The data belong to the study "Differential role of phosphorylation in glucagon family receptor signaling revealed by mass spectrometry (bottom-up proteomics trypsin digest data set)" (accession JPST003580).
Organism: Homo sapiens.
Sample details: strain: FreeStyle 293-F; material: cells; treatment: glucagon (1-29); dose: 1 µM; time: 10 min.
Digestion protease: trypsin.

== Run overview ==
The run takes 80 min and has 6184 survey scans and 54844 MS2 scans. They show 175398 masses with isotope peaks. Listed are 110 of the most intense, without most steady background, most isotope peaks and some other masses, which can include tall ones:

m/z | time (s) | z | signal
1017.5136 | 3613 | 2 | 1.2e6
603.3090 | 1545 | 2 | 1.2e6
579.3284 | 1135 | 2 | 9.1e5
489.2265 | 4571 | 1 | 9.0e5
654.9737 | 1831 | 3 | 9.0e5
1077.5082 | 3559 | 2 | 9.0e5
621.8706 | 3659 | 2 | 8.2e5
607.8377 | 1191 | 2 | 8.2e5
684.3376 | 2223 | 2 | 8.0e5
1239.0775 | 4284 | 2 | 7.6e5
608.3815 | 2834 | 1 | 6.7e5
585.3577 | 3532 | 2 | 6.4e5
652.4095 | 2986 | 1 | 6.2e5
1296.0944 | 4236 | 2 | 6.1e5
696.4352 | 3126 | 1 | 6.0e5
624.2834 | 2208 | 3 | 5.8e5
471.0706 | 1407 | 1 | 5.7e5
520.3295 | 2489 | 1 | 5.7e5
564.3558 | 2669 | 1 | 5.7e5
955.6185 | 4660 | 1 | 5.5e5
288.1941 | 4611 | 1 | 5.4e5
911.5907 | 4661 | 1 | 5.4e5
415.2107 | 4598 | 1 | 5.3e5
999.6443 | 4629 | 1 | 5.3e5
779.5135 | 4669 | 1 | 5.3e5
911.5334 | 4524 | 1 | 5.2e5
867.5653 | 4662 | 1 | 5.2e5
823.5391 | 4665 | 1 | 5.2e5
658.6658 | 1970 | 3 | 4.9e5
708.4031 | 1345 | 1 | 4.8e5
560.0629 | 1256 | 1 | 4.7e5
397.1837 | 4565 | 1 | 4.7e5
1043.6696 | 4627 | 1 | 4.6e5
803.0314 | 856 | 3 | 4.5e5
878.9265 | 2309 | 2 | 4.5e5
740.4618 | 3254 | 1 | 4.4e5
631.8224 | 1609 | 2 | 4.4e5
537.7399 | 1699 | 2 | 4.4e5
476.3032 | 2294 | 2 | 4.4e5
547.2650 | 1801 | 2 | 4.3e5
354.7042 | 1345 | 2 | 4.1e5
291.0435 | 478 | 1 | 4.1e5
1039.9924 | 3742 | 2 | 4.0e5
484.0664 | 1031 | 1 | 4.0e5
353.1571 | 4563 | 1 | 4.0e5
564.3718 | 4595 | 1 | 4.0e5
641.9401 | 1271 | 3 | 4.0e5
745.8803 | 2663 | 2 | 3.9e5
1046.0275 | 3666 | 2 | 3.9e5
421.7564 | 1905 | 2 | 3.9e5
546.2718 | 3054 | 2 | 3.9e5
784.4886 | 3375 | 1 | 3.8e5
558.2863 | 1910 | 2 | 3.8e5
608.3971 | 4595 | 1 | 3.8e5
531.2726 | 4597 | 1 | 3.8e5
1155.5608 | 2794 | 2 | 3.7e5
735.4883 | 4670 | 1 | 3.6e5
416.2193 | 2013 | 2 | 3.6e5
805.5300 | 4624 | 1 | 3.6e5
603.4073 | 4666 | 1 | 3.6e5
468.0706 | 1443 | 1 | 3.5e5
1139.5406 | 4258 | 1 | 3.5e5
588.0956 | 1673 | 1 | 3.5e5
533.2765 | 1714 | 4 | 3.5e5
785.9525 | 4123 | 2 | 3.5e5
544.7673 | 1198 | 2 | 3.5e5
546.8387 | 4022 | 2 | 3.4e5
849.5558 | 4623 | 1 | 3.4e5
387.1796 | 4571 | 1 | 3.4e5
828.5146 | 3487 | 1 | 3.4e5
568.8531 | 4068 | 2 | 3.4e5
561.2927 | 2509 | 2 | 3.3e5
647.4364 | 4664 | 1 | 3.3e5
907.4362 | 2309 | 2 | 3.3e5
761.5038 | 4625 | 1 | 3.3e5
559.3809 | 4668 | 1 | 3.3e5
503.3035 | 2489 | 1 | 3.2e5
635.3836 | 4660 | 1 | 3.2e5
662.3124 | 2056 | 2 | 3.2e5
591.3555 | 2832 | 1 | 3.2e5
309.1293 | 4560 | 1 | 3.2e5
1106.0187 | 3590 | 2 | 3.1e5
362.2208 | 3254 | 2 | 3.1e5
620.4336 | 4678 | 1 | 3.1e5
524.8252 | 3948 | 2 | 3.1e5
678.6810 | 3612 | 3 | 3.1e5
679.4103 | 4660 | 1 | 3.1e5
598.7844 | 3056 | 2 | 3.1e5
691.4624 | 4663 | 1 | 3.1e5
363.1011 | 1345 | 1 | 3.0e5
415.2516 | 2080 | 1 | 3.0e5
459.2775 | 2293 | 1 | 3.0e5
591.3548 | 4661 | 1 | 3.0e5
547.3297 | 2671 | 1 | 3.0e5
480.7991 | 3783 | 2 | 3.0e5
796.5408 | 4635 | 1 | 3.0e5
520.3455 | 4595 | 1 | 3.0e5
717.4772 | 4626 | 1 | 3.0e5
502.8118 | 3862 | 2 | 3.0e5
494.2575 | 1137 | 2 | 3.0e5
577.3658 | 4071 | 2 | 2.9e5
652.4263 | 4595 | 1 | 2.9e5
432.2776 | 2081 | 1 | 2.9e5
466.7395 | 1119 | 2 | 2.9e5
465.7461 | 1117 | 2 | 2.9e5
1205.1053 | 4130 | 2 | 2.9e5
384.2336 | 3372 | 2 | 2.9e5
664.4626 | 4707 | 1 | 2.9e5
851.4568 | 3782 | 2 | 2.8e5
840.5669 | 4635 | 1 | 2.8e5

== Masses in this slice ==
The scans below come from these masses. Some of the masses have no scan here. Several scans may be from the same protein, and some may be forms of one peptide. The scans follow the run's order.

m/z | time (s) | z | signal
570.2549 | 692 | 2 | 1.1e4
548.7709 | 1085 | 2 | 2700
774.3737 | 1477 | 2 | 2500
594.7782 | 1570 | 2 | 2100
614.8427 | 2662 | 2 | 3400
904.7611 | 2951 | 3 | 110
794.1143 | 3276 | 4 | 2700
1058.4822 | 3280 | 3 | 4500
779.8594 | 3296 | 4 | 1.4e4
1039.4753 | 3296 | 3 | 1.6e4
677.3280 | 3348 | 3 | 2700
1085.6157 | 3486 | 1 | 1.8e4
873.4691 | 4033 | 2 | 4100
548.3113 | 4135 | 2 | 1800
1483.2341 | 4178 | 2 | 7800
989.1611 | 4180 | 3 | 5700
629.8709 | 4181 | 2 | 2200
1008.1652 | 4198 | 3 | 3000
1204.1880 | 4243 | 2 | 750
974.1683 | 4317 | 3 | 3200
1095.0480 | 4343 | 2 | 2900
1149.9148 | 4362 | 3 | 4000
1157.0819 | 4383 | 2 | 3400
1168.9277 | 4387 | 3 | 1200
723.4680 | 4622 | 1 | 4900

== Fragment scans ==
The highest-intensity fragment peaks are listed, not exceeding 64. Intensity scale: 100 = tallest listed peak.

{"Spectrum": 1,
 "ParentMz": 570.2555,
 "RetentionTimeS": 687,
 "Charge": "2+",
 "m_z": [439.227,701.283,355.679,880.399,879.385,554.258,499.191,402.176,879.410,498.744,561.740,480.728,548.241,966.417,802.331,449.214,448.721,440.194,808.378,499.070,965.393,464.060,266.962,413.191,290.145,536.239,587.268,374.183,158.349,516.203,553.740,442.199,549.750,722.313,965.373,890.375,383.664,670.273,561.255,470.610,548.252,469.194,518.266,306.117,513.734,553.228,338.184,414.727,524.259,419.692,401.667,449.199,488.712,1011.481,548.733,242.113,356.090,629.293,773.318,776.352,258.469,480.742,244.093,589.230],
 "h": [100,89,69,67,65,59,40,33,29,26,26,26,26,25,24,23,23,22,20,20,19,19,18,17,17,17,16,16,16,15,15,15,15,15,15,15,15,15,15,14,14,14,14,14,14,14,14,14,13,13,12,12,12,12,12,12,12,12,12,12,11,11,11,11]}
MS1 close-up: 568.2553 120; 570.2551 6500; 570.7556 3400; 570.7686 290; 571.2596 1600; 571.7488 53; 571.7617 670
Candidate: [Carbamidomethyl]-GEADRDTYR
Confidence in the match: 70%
Ion assignments:
244.093	b2
338.184	y2
355.679	y5(2+)
401.667	b7(2+)
413.191	y6(2+)
439.227	y3
440.194	y7-NH3(2+)
448.721	y7(2+)
536.239	y4-H2O
554.258	y4
561.255	precursor-H2O(2+)
561.740	precursor-NH3(2+)
701.283	b6
802.331	b7
879.385	y7-NH3
965.393	b8

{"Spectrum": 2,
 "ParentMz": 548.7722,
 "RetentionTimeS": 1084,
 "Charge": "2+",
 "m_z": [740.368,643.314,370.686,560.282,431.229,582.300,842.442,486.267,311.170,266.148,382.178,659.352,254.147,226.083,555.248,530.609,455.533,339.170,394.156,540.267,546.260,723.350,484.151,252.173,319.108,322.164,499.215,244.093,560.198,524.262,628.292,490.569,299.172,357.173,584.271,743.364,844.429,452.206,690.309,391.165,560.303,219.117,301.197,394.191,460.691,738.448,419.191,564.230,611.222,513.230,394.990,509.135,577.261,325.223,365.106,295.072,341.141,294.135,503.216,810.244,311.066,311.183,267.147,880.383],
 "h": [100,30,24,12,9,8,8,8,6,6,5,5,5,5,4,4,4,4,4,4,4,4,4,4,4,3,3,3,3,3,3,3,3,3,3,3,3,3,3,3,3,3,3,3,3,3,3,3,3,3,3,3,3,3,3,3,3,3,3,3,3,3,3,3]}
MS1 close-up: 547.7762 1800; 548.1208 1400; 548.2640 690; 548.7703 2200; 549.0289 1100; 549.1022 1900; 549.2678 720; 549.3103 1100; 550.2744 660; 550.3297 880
Candidate: [Carbamidomethyl]-EGIPPDQQR
Confidence in the match: 45%
Competing matches: E[Carbamidomethyl]GIPPDQQR (confidence 15%)
Ion assignments, taking the likeliest candidate:
226.083	b2-H2O
244.093	b2
322.164	y5(2+)
339.170	b3-H2O
357.173	b3
370.686	y6(2+)
431.229	y3
540.267	precursor-NH3(2+)
546.260	y4
643.314	y5
723.350	y6-NH3
740.368	y6

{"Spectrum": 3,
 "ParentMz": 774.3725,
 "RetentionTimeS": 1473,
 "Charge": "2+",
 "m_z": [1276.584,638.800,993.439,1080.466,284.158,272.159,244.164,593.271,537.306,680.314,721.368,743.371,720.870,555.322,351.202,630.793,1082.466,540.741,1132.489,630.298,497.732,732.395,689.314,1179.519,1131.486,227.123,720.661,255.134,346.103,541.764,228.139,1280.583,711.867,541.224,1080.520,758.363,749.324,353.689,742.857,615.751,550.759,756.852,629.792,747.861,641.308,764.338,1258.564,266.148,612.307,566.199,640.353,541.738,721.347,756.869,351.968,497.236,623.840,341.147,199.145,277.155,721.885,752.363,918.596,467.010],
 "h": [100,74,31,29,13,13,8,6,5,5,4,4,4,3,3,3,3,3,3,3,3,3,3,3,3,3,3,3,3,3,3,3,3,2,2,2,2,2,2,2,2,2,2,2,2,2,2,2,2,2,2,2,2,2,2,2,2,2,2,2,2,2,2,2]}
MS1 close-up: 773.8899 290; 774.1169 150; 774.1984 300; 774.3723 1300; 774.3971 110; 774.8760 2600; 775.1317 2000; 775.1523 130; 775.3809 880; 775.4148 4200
Candidate: [Carbamidomethyl]-LTPVSPESSSTEEK
Confidence in the match: 85%
Ion assignments:
244.164	a2
266.148	int. PVS-H2O
272.159	b2
284.158	int. PVS
351.202	b3-H2O
537.306	b5-H2O
540.741	y10(2+)
555.322	b5
593.271	y5
629.792	y12-H2O(2+)
630.298	y12-H2O(2+) isotope
638.800	y12(2+)
680.314	y6
689.314	y13(2+)
749.324	y7-H2O
993.439	y9
1080.466	y10
1179.519	y11
1258.564	y12-H2O
1276.584	y12

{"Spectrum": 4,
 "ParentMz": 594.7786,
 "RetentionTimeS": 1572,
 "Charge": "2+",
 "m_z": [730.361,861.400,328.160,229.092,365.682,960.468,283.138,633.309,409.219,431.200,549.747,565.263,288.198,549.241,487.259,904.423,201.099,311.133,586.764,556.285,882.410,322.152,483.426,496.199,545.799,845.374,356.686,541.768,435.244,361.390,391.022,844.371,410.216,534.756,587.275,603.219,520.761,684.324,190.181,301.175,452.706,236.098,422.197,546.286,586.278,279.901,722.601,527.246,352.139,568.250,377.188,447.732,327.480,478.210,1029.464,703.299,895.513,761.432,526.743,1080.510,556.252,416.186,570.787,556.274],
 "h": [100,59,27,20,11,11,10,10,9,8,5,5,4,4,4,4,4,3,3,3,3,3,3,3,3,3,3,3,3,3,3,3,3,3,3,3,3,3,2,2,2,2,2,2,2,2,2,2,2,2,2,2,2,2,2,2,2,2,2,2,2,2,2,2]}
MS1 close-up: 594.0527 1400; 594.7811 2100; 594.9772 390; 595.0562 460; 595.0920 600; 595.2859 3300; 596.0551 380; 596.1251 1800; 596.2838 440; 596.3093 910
Candidate: [Carbamidomethyl]-NGVMPSHFSR
Confidence in the match: 65%
Ion assignments:
201.099	a2
229.092	b2
311.133	b3-NH3
328.160	b3
365.682	y6(2+)
409.219	y3
422.197	y7-H2O(2+)
431.200	y7(2+)
556.252	b5
633.309	y5
730.361	y6
844.371	y7-NH3
861.400	y7
960.468	y8

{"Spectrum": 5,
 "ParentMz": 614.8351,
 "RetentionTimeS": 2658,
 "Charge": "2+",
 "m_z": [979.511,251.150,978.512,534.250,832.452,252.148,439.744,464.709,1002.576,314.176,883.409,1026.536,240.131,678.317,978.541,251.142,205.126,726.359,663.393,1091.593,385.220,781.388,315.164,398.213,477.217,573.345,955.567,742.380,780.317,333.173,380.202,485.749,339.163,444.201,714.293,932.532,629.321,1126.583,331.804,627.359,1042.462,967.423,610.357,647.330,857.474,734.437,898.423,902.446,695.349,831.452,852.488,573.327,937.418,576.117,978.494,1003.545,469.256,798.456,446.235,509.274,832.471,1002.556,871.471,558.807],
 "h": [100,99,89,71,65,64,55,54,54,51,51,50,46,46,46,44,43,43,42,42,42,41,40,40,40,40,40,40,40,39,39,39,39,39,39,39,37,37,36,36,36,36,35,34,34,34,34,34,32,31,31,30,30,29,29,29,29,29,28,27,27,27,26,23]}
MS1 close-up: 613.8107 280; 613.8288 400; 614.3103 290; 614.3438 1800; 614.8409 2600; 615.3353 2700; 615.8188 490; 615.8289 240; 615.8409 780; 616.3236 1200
Candidate: HLFAILGGSEGK
Confidence in the match: 99%
Ion assignments:
251.150	b2
315.164	y3-H2O
333.173	y3
380.202	b3-H2O
398.213	b3
439.744	b9-H2O(2+)
469.256	b4
477.217	y5
534.250	y6
629.321	y7-H2O
647.330	y7
734.437	b7-H2O
831.452	y9
978.512	y10
979.511	y10 isotope
1091.593	y11

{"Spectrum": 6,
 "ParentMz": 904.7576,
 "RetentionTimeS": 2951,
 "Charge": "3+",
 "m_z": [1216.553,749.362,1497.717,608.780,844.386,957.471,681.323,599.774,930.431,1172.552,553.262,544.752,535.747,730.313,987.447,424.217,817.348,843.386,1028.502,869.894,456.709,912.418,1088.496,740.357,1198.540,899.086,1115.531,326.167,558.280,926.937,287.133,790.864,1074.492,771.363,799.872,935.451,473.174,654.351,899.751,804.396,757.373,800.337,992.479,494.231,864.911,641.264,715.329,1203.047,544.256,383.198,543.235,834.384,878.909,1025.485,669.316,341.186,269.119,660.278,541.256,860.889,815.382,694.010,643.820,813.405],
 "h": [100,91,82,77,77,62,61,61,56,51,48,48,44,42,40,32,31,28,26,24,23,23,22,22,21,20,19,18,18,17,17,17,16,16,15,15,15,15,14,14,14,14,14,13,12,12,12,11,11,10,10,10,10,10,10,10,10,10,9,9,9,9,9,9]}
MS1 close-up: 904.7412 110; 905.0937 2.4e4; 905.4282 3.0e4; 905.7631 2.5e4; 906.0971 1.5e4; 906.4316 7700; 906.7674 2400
Candidate: ETVSNM[Oxidation]IHNRPSLASQTNVGSHC[Carbamidomethyl]R at M+1
Confidence in the match: 20%
Competing matches: ETVSNM[Oxidation]IHN[Deamidated]RPSLASQTNVGSHC[Carbamidomethyl]R (confidence 10%)
Ion assignments, taking the likeliest candidate:
287.133	int. ASQ
456.709	y8-H2O(2+)
599.774	b10(2+)
608.780	y11(2+)
660.278	b6-H2O
715.329	y6
757.373	y14(2+)
912.418	y8-H2O
930.431	y8
1198.540	b10
1216.553	y11

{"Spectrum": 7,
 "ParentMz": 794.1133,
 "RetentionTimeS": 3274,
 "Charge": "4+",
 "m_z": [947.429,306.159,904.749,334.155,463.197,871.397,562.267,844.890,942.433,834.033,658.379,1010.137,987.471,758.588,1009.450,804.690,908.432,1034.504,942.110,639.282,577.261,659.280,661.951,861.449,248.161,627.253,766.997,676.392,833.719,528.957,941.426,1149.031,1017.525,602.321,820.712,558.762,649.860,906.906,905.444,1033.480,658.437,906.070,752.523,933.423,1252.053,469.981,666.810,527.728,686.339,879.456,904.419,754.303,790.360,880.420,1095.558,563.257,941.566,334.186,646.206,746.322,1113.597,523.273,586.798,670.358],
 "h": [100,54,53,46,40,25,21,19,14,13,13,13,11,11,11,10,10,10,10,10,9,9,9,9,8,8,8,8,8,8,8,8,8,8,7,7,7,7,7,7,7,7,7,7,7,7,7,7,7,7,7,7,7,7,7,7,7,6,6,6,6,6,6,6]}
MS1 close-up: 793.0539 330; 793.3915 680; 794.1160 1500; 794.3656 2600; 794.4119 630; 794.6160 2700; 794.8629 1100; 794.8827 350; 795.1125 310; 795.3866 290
Candidate: FWEVISDEH[Carbamidomethyl]GIDPTGTYHGDSDLQLER
Confidence in the match: 25%
Competing matches: FWEVISDE[Carbamidomethyl]HGIDPTGTYHGDSDLQLER (confidence 5%)
Ion assignments, taking the likeliest candidate:
306.159	a2
334.155	b2
463.197	b3
562.267	b4
658.379	y5
666.810	y11(2+)
804.690	y21(3+)
833.719	y22(3+)
844.890	y15(2+)
871.397	y23(3+)
904.419	y24(3+)
947.429	y25(3+)
987.471	y18(2+)
1009.450	y26(3+)
1149.031	y20(2+)

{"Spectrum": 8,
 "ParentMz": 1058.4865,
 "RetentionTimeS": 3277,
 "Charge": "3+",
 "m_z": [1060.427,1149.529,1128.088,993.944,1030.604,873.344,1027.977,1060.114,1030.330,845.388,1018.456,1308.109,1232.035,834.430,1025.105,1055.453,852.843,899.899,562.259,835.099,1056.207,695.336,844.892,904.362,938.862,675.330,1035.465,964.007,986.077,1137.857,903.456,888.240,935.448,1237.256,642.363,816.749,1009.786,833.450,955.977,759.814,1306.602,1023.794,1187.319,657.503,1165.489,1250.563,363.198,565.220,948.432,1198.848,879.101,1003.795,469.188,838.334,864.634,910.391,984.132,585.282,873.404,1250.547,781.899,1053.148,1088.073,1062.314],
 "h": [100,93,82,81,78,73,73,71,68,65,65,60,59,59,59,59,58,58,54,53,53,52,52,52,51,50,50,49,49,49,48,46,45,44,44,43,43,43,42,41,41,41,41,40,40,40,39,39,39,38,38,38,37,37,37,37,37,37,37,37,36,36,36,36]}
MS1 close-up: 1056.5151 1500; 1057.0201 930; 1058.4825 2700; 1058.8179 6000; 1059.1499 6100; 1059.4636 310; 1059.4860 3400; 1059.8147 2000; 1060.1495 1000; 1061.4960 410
Candidate: no peptide assigned

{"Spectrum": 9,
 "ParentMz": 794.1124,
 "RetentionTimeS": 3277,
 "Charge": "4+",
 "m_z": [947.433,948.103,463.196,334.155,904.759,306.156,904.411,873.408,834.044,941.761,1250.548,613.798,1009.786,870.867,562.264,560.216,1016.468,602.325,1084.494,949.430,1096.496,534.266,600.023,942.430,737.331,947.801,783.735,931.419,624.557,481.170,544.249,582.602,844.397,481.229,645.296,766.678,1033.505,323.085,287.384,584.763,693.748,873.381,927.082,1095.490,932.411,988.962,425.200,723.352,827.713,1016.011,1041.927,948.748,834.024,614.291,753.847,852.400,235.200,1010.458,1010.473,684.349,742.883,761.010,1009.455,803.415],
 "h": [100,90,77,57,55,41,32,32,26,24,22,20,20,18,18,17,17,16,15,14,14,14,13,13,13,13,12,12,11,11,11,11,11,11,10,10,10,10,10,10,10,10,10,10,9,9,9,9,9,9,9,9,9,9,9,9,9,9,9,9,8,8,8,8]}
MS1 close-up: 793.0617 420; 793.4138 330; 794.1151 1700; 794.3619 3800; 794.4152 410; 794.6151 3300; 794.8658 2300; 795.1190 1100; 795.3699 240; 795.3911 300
Candidate: FWEVISDEHGIDPTGTYHGDSDLQLE[Carbamidomethyl]R
Confidence in the match: 30%
Ion assignments:
306.156	a2
334.155	b2
463.196	b3
534.266	a4
544.249	b4-H2O
562.264	b4
582.602	y15(3+)
602.325	y4
613.798	y10(2+)
723.352	y19(3+)
737.331	y12-NH3(2+)
873.408	y15(2+)
904.411	y24(3+)
947.433	y25(3+)
1009.455	y26(3+)
1009.786	y26(3+) isotope
1084.494	y19(2+)

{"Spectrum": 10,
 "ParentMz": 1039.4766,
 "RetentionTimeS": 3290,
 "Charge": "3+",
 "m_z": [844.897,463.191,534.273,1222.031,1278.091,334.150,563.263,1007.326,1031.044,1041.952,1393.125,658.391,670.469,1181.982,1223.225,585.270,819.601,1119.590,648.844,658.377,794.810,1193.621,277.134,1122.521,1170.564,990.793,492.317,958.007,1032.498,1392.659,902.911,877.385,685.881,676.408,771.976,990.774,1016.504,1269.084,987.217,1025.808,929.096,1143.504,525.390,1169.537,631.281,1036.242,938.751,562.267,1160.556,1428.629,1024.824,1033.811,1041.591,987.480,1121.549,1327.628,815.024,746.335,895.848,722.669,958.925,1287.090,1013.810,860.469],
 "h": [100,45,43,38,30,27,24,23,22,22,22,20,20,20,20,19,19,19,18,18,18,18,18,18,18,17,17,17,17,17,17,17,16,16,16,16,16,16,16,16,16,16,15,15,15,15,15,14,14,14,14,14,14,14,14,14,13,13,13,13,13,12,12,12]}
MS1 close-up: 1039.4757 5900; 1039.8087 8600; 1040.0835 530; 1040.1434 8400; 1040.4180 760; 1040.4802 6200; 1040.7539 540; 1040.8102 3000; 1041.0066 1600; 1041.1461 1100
Candidate: FWEVISDEHGIDPTGTYHGDSDLQLER
Confidence in the match: 90%
Ion assignments:
334.150	b2
463.191	b3
534.273	a4
562.267	b4
563.263	b9-H2O(2+)
585.270	y10(2+)
658.391	y5
844.897	y15(2+)
987.480	y18(2+)
1032.498	y9
1033.811	precursor-NH3(3+)
1143.504	b9
1169.537	y10
1269.084	y23-H2O(2+)
1278.091	y23(2+)
1327.628	y24(2+)
1428.629	b12

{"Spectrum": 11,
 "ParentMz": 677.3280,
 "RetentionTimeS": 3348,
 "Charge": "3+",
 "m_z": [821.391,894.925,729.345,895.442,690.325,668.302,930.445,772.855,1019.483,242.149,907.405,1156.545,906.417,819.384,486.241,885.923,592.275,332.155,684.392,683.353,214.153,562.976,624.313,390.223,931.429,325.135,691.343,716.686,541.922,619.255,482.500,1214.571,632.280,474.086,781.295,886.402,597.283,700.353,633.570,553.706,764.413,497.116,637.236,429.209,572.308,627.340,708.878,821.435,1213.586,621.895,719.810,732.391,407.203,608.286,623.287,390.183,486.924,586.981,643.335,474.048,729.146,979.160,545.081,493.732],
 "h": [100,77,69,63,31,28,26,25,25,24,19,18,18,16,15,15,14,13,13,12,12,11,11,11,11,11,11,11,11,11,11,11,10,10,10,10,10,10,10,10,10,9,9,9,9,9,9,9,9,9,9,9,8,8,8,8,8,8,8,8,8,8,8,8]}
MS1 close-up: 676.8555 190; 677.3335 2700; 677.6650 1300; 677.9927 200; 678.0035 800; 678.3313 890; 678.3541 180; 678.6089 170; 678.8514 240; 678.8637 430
Candidate: [Carbamidomethyl]-LAFPSPFGHLSEGFSHSR
Confidence in the match: 85%
Ion assignments:
214.153	a2
242.149	b2
429.209	int. FPSP
486.241	y4
690.325	y6
729.345	y13(2+)
772.855	y14(2+)
819.384	y7
821.391	y15(2+)
885.923	y16-H2O(2+)
886.402	y16-NH3(2+)
894.925	y16(2+)
906.417	y8
930.445	y17(2+)
1019.483	y9
1156.545	y10
1213.586	y11

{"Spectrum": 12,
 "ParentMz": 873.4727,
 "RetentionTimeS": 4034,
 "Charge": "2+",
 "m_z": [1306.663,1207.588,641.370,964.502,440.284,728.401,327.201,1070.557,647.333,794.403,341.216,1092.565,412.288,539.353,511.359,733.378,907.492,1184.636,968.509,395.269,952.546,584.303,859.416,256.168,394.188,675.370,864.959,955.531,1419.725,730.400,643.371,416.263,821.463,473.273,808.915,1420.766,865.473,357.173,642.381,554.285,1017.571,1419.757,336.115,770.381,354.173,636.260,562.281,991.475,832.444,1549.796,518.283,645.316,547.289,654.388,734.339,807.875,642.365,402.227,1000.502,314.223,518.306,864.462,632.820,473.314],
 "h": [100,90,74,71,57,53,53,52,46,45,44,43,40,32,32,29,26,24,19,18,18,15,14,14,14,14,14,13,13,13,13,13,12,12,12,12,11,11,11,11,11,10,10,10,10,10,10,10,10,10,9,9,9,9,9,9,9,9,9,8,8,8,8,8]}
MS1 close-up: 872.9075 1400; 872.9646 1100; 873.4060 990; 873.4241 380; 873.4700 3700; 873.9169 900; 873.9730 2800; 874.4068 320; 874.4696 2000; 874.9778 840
Candidate: VVGALVDQGIFEELTR
Confidence in the match: 99%
Ion assignments:
256.168	b3
327.201	b4
341.216	int. VGAL
412.288	a5
440.284	b5
511.359	a6
518.283	y4
539.353	b6
645.316	y11-NH3(2+)
647.333	y5
654.388	b7
794.403	y6
821.463	b9-H2O
864.462	precursor-H2O(2+)
864.959	precursor-NH3(2+)
907.492	y7
952.546	b10
964.502	y8
1092.565	y9
1207.588	y10
1306.663	y11
1419.757	y12
1420.766	y12 isotope
Likely co-fragmented peptide: GILDYLDNISPQQIR, charge 2, m/z 872.96; its peaks: y3 416.263, b5 562.281, y5 641.370, b6 675.370, y6 728.401, y8 955.531, y9 1070.557

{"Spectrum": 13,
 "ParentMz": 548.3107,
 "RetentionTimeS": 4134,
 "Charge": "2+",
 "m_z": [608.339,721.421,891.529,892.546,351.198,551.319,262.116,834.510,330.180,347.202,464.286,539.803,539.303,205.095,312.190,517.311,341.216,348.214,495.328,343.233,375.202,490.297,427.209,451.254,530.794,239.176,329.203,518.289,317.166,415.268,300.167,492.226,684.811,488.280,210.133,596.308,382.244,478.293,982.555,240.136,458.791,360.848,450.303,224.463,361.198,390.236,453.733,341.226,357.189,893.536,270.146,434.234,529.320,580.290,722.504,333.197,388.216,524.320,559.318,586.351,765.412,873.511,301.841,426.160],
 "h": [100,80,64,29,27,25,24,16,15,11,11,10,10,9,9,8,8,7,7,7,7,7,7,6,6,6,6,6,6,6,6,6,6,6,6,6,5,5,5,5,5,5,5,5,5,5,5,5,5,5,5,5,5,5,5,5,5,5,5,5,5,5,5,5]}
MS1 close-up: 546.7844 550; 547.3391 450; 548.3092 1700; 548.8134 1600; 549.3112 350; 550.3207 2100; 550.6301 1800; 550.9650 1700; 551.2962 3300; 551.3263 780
Candidate: GFGLLGSIFGK
Confidence in the match: 99%
Ion assignments:
205.095	b2
262.116	b3
341.216	int. GLLG
351.198	y3
357.189	b4-H2O
375.202	b4
464.286	y4
488.280	b5
539.303	precursor-H2O(2+)
539.803	precursor-NH3(2+)
551.319	y5
608.339	y6
721.421	y7
834.510	y8
873.511	y9-H2O
891.529	y9

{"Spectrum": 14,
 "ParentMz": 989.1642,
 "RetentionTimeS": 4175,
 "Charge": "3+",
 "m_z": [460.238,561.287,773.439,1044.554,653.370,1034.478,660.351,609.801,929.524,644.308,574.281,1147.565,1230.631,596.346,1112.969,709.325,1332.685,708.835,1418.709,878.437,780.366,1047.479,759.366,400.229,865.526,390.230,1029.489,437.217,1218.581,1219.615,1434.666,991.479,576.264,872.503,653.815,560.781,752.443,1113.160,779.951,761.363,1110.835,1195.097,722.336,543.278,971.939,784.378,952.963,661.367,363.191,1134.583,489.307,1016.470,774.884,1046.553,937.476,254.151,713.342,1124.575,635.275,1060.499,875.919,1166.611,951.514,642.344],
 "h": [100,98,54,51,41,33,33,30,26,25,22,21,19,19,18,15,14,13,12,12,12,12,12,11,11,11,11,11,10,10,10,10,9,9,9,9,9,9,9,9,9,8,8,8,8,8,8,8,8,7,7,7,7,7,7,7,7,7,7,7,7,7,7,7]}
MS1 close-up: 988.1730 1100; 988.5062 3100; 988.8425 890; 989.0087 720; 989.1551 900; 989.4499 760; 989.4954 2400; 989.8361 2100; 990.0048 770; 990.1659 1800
Candidate: ILGQEGDASYLASEISTWDGVIVTPSEK
Confidence in the match: 99%
Ion assignments:
363.191	y3
460.238	y4
543.278	y5-H2O
561.287	y5
642.344	y6-H2O
660.351	y6
713.342	b7
773.439	y7
784.378	b8
872.503	y8
929.524	y9
1016.470	b10-H2O
1034.478	b10
1044.554	y10
1147.565	b11
1218.581	b12
1230.631	y11
1418.709	y13
1434.666	b14

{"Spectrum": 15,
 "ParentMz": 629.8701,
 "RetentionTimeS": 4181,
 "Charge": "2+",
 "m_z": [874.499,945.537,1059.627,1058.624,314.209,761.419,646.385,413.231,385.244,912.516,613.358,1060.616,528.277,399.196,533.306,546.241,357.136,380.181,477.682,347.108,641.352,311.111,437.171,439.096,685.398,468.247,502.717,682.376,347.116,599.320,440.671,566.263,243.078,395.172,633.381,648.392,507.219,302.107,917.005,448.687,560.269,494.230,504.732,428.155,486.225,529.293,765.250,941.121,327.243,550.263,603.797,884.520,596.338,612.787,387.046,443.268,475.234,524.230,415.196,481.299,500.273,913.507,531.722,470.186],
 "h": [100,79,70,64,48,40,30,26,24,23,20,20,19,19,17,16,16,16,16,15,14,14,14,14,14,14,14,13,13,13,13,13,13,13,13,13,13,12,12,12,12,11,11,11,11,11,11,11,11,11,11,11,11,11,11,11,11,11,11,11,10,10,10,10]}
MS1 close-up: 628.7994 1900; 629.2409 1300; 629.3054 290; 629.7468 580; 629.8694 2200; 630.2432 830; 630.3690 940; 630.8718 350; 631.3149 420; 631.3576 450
Candidate: SLLAIDLWLSK
Confidence in the match: 99%
Ion assignments:
314.209	b3
385.244	b4
415.196	int. DLW
528.277	int. IDLW
533.306	y4
613.358	b6
646.385	y5
761.419	y6
874.499	y7
884.520	a8
912.516	b8
945.537	y8
1058.624	y9
1059.627	y9 isotope

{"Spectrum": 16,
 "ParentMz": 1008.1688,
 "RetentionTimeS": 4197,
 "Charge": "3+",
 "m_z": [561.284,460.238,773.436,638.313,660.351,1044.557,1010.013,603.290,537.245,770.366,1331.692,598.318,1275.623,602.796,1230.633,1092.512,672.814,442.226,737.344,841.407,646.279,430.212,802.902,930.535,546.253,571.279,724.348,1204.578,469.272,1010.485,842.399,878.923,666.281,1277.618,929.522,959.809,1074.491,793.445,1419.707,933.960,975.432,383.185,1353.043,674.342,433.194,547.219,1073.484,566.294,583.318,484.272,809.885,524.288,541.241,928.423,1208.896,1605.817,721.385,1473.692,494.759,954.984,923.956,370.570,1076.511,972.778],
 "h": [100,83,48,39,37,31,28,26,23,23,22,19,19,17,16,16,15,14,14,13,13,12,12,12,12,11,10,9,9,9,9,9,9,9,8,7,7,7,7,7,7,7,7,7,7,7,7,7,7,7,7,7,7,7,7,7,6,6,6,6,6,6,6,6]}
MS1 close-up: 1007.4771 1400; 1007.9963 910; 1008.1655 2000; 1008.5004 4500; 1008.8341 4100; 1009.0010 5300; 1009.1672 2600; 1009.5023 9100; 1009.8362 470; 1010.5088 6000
Against scan 14, this peptide measures about 57.01 Da heavier. Recurring here: that scan's y4, y5, y6, y7, y9, y10 and y11. Moved by the same mass: scan 14's b7 to 770.366, b8 to 841.407, b11 to 1204.578.
Candidate: [Carbamidomethyl]-ILGQEGDASYLASEISTWDGVIVTPSEK
Confidence in the match: 60%
Ion assignments:
442.226	y4-H2O
460.238	y4
469.272	b4
561.284	y5
598.318	b5
638.313	b6-NH3
660.351	y6
770.366	b7
773.436	y7
841.407	b8
928.423	b9
929.522	y9
1044.557	y10
1073.484	b10-H2O
1074.491	b10-NH3
1204.578	b11
1230.633	y11
1275.623	b12
1277.618	y24(2+)
1331.692	y12
1473.692	b14-H2O

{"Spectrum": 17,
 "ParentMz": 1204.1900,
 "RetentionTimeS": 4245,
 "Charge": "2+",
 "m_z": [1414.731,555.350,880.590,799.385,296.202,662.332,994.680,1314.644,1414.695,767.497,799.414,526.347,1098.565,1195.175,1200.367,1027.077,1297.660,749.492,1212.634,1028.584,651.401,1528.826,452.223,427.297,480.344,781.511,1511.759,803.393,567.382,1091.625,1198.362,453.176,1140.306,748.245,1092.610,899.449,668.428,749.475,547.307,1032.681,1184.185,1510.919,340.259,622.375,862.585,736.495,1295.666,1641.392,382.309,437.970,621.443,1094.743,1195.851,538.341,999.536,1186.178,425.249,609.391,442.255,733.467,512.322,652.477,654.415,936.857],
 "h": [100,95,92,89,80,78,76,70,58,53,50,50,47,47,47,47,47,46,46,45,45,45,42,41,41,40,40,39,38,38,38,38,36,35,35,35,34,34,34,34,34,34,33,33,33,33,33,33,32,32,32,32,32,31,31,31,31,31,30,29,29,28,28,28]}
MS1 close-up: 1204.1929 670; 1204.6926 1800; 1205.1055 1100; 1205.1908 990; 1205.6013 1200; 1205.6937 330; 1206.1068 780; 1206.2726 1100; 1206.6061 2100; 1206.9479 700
Candidate: LLQTVLVLLTTNTVVHDEALSK
Confidence in the match: 99%
Ion assignments:
547.307	y5
555.350	b5
651.401	b6-NH3
662.332	y6
668.428	b6
749.492	b7-H2O
767.497	b7
799.385	y7
862.585	b8-H2O
880.590	b8
1027.077	y19(2+)
1098.565	y10
1195.175	precursor-H2O(2+)
1212.634	y11
1295.666	y12-H2O
1414.731	y13

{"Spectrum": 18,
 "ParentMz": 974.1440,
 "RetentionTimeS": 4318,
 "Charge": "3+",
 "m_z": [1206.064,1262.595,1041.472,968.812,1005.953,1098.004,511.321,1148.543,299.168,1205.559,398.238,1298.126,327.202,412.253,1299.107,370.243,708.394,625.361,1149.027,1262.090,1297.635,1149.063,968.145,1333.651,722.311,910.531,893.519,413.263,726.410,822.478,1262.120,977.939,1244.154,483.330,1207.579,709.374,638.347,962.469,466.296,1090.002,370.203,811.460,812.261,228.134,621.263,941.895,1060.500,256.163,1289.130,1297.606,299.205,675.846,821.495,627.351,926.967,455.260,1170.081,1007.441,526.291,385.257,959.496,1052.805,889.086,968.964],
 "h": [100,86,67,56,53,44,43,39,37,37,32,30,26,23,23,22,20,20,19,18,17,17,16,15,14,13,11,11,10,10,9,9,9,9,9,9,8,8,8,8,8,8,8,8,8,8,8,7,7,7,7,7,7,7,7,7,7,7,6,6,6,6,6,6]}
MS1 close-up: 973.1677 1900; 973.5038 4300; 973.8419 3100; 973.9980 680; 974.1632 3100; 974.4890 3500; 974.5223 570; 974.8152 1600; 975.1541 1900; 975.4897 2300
Candidate: VGVAALNTLAGYIDWVSMSHITAENC[Carbamidomethyl]K
Confidence in the match: 90%
Ion assignments:
228.134	int. LN
256.163	b3
299.168	int. ALN
299.205	a4
327.202	b4
370.243	a5
398.238	b5
483.330	a6
511.321	b6
621.263	y5
625.361	b7
708.394	b8-H2O
722.311	y6
726.410	b8
822.478	b9-NH3
910.531	b10
968.145	precursor-H2O(3+)
1005.953	y17(2+)
1041.472	y18(2+)
1098.004	y19(2+)
1148.543	y20(2+)
1205.559	y21(2+)
1206.064	y21(2+) isotope
1262.090	y22(2+)

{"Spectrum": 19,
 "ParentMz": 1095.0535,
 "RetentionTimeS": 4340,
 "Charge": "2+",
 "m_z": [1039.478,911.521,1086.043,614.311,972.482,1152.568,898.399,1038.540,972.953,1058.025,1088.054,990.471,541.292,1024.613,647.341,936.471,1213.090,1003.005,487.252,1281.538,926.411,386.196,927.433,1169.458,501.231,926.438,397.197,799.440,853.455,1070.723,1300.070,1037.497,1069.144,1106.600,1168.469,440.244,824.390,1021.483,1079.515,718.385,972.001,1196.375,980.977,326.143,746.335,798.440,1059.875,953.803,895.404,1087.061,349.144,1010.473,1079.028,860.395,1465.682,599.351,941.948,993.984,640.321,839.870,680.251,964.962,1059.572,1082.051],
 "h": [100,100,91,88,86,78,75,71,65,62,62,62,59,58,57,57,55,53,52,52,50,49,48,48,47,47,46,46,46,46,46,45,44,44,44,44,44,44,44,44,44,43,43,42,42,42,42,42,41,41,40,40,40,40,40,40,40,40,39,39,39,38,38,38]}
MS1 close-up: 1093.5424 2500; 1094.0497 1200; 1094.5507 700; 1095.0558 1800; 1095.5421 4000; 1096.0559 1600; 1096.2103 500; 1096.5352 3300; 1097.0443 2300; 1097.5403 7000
Candidate: HEDVC[Carbamidomethyl]TALLITAFNSLAWK
Confidence in the match: 60%
Ion assignments:
718.385	y6
926.411	b8
1021.483	b9-H2O
1039.478	b9
1086.043	precursor-H2O(2+)
1152.568	b10

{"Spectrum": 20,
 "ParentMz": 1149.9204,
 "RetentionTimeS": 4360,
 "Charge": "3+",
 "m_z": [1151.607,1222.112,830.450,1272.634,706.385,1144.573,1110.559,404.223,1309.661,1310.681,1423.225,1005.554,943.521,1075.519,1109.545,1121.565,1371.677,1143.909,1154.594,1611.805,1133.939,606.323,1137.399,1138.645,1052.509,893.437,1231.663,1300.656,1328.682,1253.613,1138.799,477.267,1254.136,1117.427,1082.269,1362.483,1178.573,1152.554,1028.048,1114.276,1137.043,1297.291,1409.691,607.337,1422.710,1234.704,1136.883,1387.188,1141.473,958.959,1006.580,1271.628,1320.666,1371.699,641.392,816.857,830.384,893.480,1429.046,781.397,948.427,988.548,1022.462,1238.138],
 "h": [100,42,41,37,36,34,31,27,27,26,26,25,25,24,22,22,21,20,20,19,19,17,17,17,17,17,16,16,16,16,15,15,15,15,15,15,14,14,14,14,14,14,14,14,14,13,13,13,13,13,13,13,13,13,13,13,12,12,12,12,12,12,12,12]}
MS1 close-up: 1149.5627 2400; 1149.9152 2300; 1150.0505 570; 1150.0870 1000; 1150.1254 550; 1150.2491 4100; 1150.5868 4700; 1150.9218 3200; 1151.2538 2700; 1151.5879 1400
Candidate: LLSYQTSLVSDGETWHVMGISSLLPSLEAWK
Confidence in the match: 90%
Ion assignments:
404.223	y3
477.267	b4
607.337	y11-NH3(2+)
706.385	b6
830.450	y7
943.521	y8
958.959	b17(2+)
988.548	b9-NH3
1005.554	b9
1028.048	y18(2+)
1109.545	b20(2+)
1143.909	precursor-H2O(3+)
1178.573	y21(2+)
1222.112	y22(2+)
1271.628	y23(2+)
1300.656	b24-H2O(2+)
1309.661	b24(2+)
1371.699	y25(2+)

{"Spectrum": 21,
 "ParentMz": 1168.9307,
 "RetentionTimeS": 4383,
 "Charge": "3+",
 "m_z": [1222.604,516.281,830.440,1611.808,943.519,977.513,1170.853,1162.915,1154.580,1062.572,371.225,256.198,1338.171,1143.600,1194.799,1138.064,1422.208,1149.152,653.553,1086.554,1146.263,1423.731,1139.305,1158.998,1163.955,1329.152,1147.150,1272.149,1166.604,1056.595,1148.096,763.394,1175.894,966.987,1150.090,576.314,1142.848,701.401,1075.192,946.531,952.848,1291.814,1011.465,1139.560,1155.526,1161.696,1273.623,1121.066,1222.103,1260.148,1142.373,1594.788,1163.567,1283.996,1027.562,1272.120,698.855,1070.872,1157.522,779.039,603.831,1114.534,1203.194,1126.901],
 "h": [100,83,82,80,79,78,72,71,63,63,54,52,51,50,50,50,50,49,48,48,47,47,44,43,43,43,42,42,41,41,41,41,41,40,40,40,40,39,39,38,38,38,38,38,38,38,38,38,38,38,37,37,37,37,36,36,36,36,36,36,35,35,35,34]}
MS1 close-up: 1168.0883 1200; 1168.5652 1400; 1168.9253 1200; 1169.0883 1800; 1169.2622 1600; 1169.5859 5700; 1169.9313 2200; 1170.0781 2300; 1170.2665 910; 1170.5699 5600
Candidate: [Carbamidomethyl]-LLSYQTSLVSDGETWHVMGISSLLPSLEAWK
Confidence in the match: 40%
Ion assignments:
256.198	a2
371.225	b3
516.281	b4-H2O
763.394	b6
830.440	y7
943.519	y8
977.513	y17(2+)
1056.595	y9
1062.572	b9
1121.066	y20(2+)
1138.064	b20(2+)
1162.915	precursor-H2O(3+)
1222.103	y22(2+)
1222.604	y22(2+) isotope
1329.152	b24-H2O(2+)
1338.171	b24(2+)
1422.208	y26(2+)

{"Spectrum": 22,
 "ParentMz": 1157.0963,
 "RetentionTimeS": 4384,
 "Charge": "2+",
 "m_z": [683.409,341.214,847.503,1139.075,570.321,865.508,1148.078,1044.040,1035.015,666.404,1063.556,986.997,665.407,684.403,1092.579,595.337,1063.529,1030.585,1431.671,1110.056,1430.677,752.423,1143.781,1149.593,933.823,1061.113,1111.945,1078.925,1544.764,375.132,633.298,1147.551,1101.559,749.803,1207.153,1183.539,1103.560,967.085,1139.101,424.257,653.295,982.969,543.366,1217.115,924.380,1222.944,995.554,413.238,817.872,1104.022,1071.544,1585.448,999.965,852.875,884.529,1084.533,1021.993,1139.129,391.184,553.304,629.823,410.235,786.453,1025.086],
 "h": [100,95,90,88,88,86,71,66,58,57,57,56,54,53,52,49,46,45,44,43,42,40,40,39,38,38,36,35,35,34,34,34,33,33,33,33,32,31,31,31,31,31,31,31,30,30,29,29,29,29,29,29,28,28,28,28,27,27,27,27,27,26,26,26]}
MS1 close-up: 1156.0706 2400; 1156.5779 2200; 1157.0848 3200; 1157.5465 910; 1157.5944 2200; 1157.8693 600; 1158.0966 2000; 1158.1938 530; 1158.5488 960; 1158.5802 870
Candidate: NLLQTLSIFDSEEDITTFVK
Confidence in the match: 70%
Ion assignments:
341.214	b3
553.304	b5-NH3
570.321	b5
595.337	y5
633.298	y11-H2O(2+)
665.407	b6-H2O
683.409	b6
752.423	b7-H2O
865.508	b8-H2O
986.997	y17(2+)
1030.585	b9
1035.015	y18-NH3(2+)
1063.529	y9-H2O
1148.078	precursor-H2O(2+)
1430.677	y12
1431.671	y12 isotope

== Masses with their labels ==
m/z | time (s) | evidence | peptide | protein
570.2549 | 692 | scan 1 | [Carbamidomethyl]-GEADRDTYR (uncertain) | RPS10, if the peptide is right
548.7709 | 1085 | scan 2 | [Carbamidomethyl]-EGIPPDQQR (only a guess) | RPS27A (or a close relative), if the peptide is right
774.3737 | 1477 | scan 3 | [Carbamidomethyl]-LTPVSPESSSTEEK | SQSTM1
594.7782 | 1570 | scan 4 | [Carbamidomethyl]-NGVMPSHFSR (uncertain) | RPS19, if the peptide is right
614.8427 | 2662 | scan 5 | HLFAILGGSEGK | GCN1
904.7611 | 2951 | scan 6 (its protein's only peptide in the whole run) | ETVSNM[Oxidation]IHNRPSLASQTNVGSHC[Carbamidomethyl]R at M+1 (only a guess) | USP54, if the peptide is right (rests on one peptide)
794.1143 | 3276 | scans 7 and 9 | FWEVISDEHGIDPTGTYHGDSDLQLE[Carbamidomethyl]R (only a guess) | TUBB4B (or a close relative), if the peptide is right
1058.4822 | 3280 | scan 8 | unlabelled | -
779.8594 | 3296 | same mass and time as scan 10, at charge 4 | FWEVISDEHGIDPTGTYHGDSDLQLER | TUBB4B (or a close relative)
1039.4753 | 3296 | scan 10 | FWEVISDEHGIDPTGTYHGDSDLQLER | TUBB4B (or a close relative)
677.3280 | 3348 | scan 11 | [Carbamidomethyl]-LAFPSPFGHLSEGFSHSR | SQSTM1
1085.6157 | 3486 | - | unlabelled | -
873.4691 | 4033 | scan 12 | VVGALVDQGIFEELTR | TBC1D9B
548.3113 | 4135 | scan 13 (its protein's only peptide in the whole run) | GFGLLGSIFGK | VKORC1L1 (rests on one peptide)
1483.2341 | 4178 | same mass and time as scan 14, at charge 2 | ILGQEGDASYLASEISTWDGVIVTPSEK | ILF2
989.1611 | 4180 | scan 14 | ILGQEGDASYLASEISTWDGVIVTPSEK | ILF2
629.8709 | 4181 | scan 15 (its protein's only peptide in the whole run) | SLLAIDLWLSK | PLPP6 (rests on one peptide)
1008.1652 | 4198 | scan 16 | [Carbamidomethyl]-ILGQEGDASYLASEISTWDGVIVTPSEK (uncertain) | ILF2, if the peptide is right
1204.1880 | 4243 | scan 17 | LLQTVLVLLTTNTVVHDEALSK | MON2
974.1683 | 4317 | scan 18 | VGVAALNTLAGYIDWVSMSHITAENC[Carbamidomethyl]K | XPO5
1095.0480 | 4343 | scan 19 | HEDVC[Carbamidomethyl]TALLITAFNSLAWK (uncertain) | XPO5, if the peptide is right
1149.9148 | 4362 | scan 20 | LLSYQTSLVSDGETWHVMGISSLLPSLEAWK | PHGDH
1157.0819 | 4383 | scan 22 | NLLQTLSIFDSEEDITTFVK (uncertain) | TBC1D9B, if the peptide is right
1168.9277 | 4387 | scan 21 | [Carbamidomethyl]-LLSYQTSLVSDGETWHVMGISSLLPSLEAWK (only a guess) | PHGDH, if the peptide is right
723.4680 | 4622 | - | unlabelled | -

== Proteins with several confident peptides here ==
- Scans 3 and 11: 2 peptides of Sequestosome-1 (SQSTM1, Q13501). These scans cover residues 166-183 and 268-281 of its 440 residues.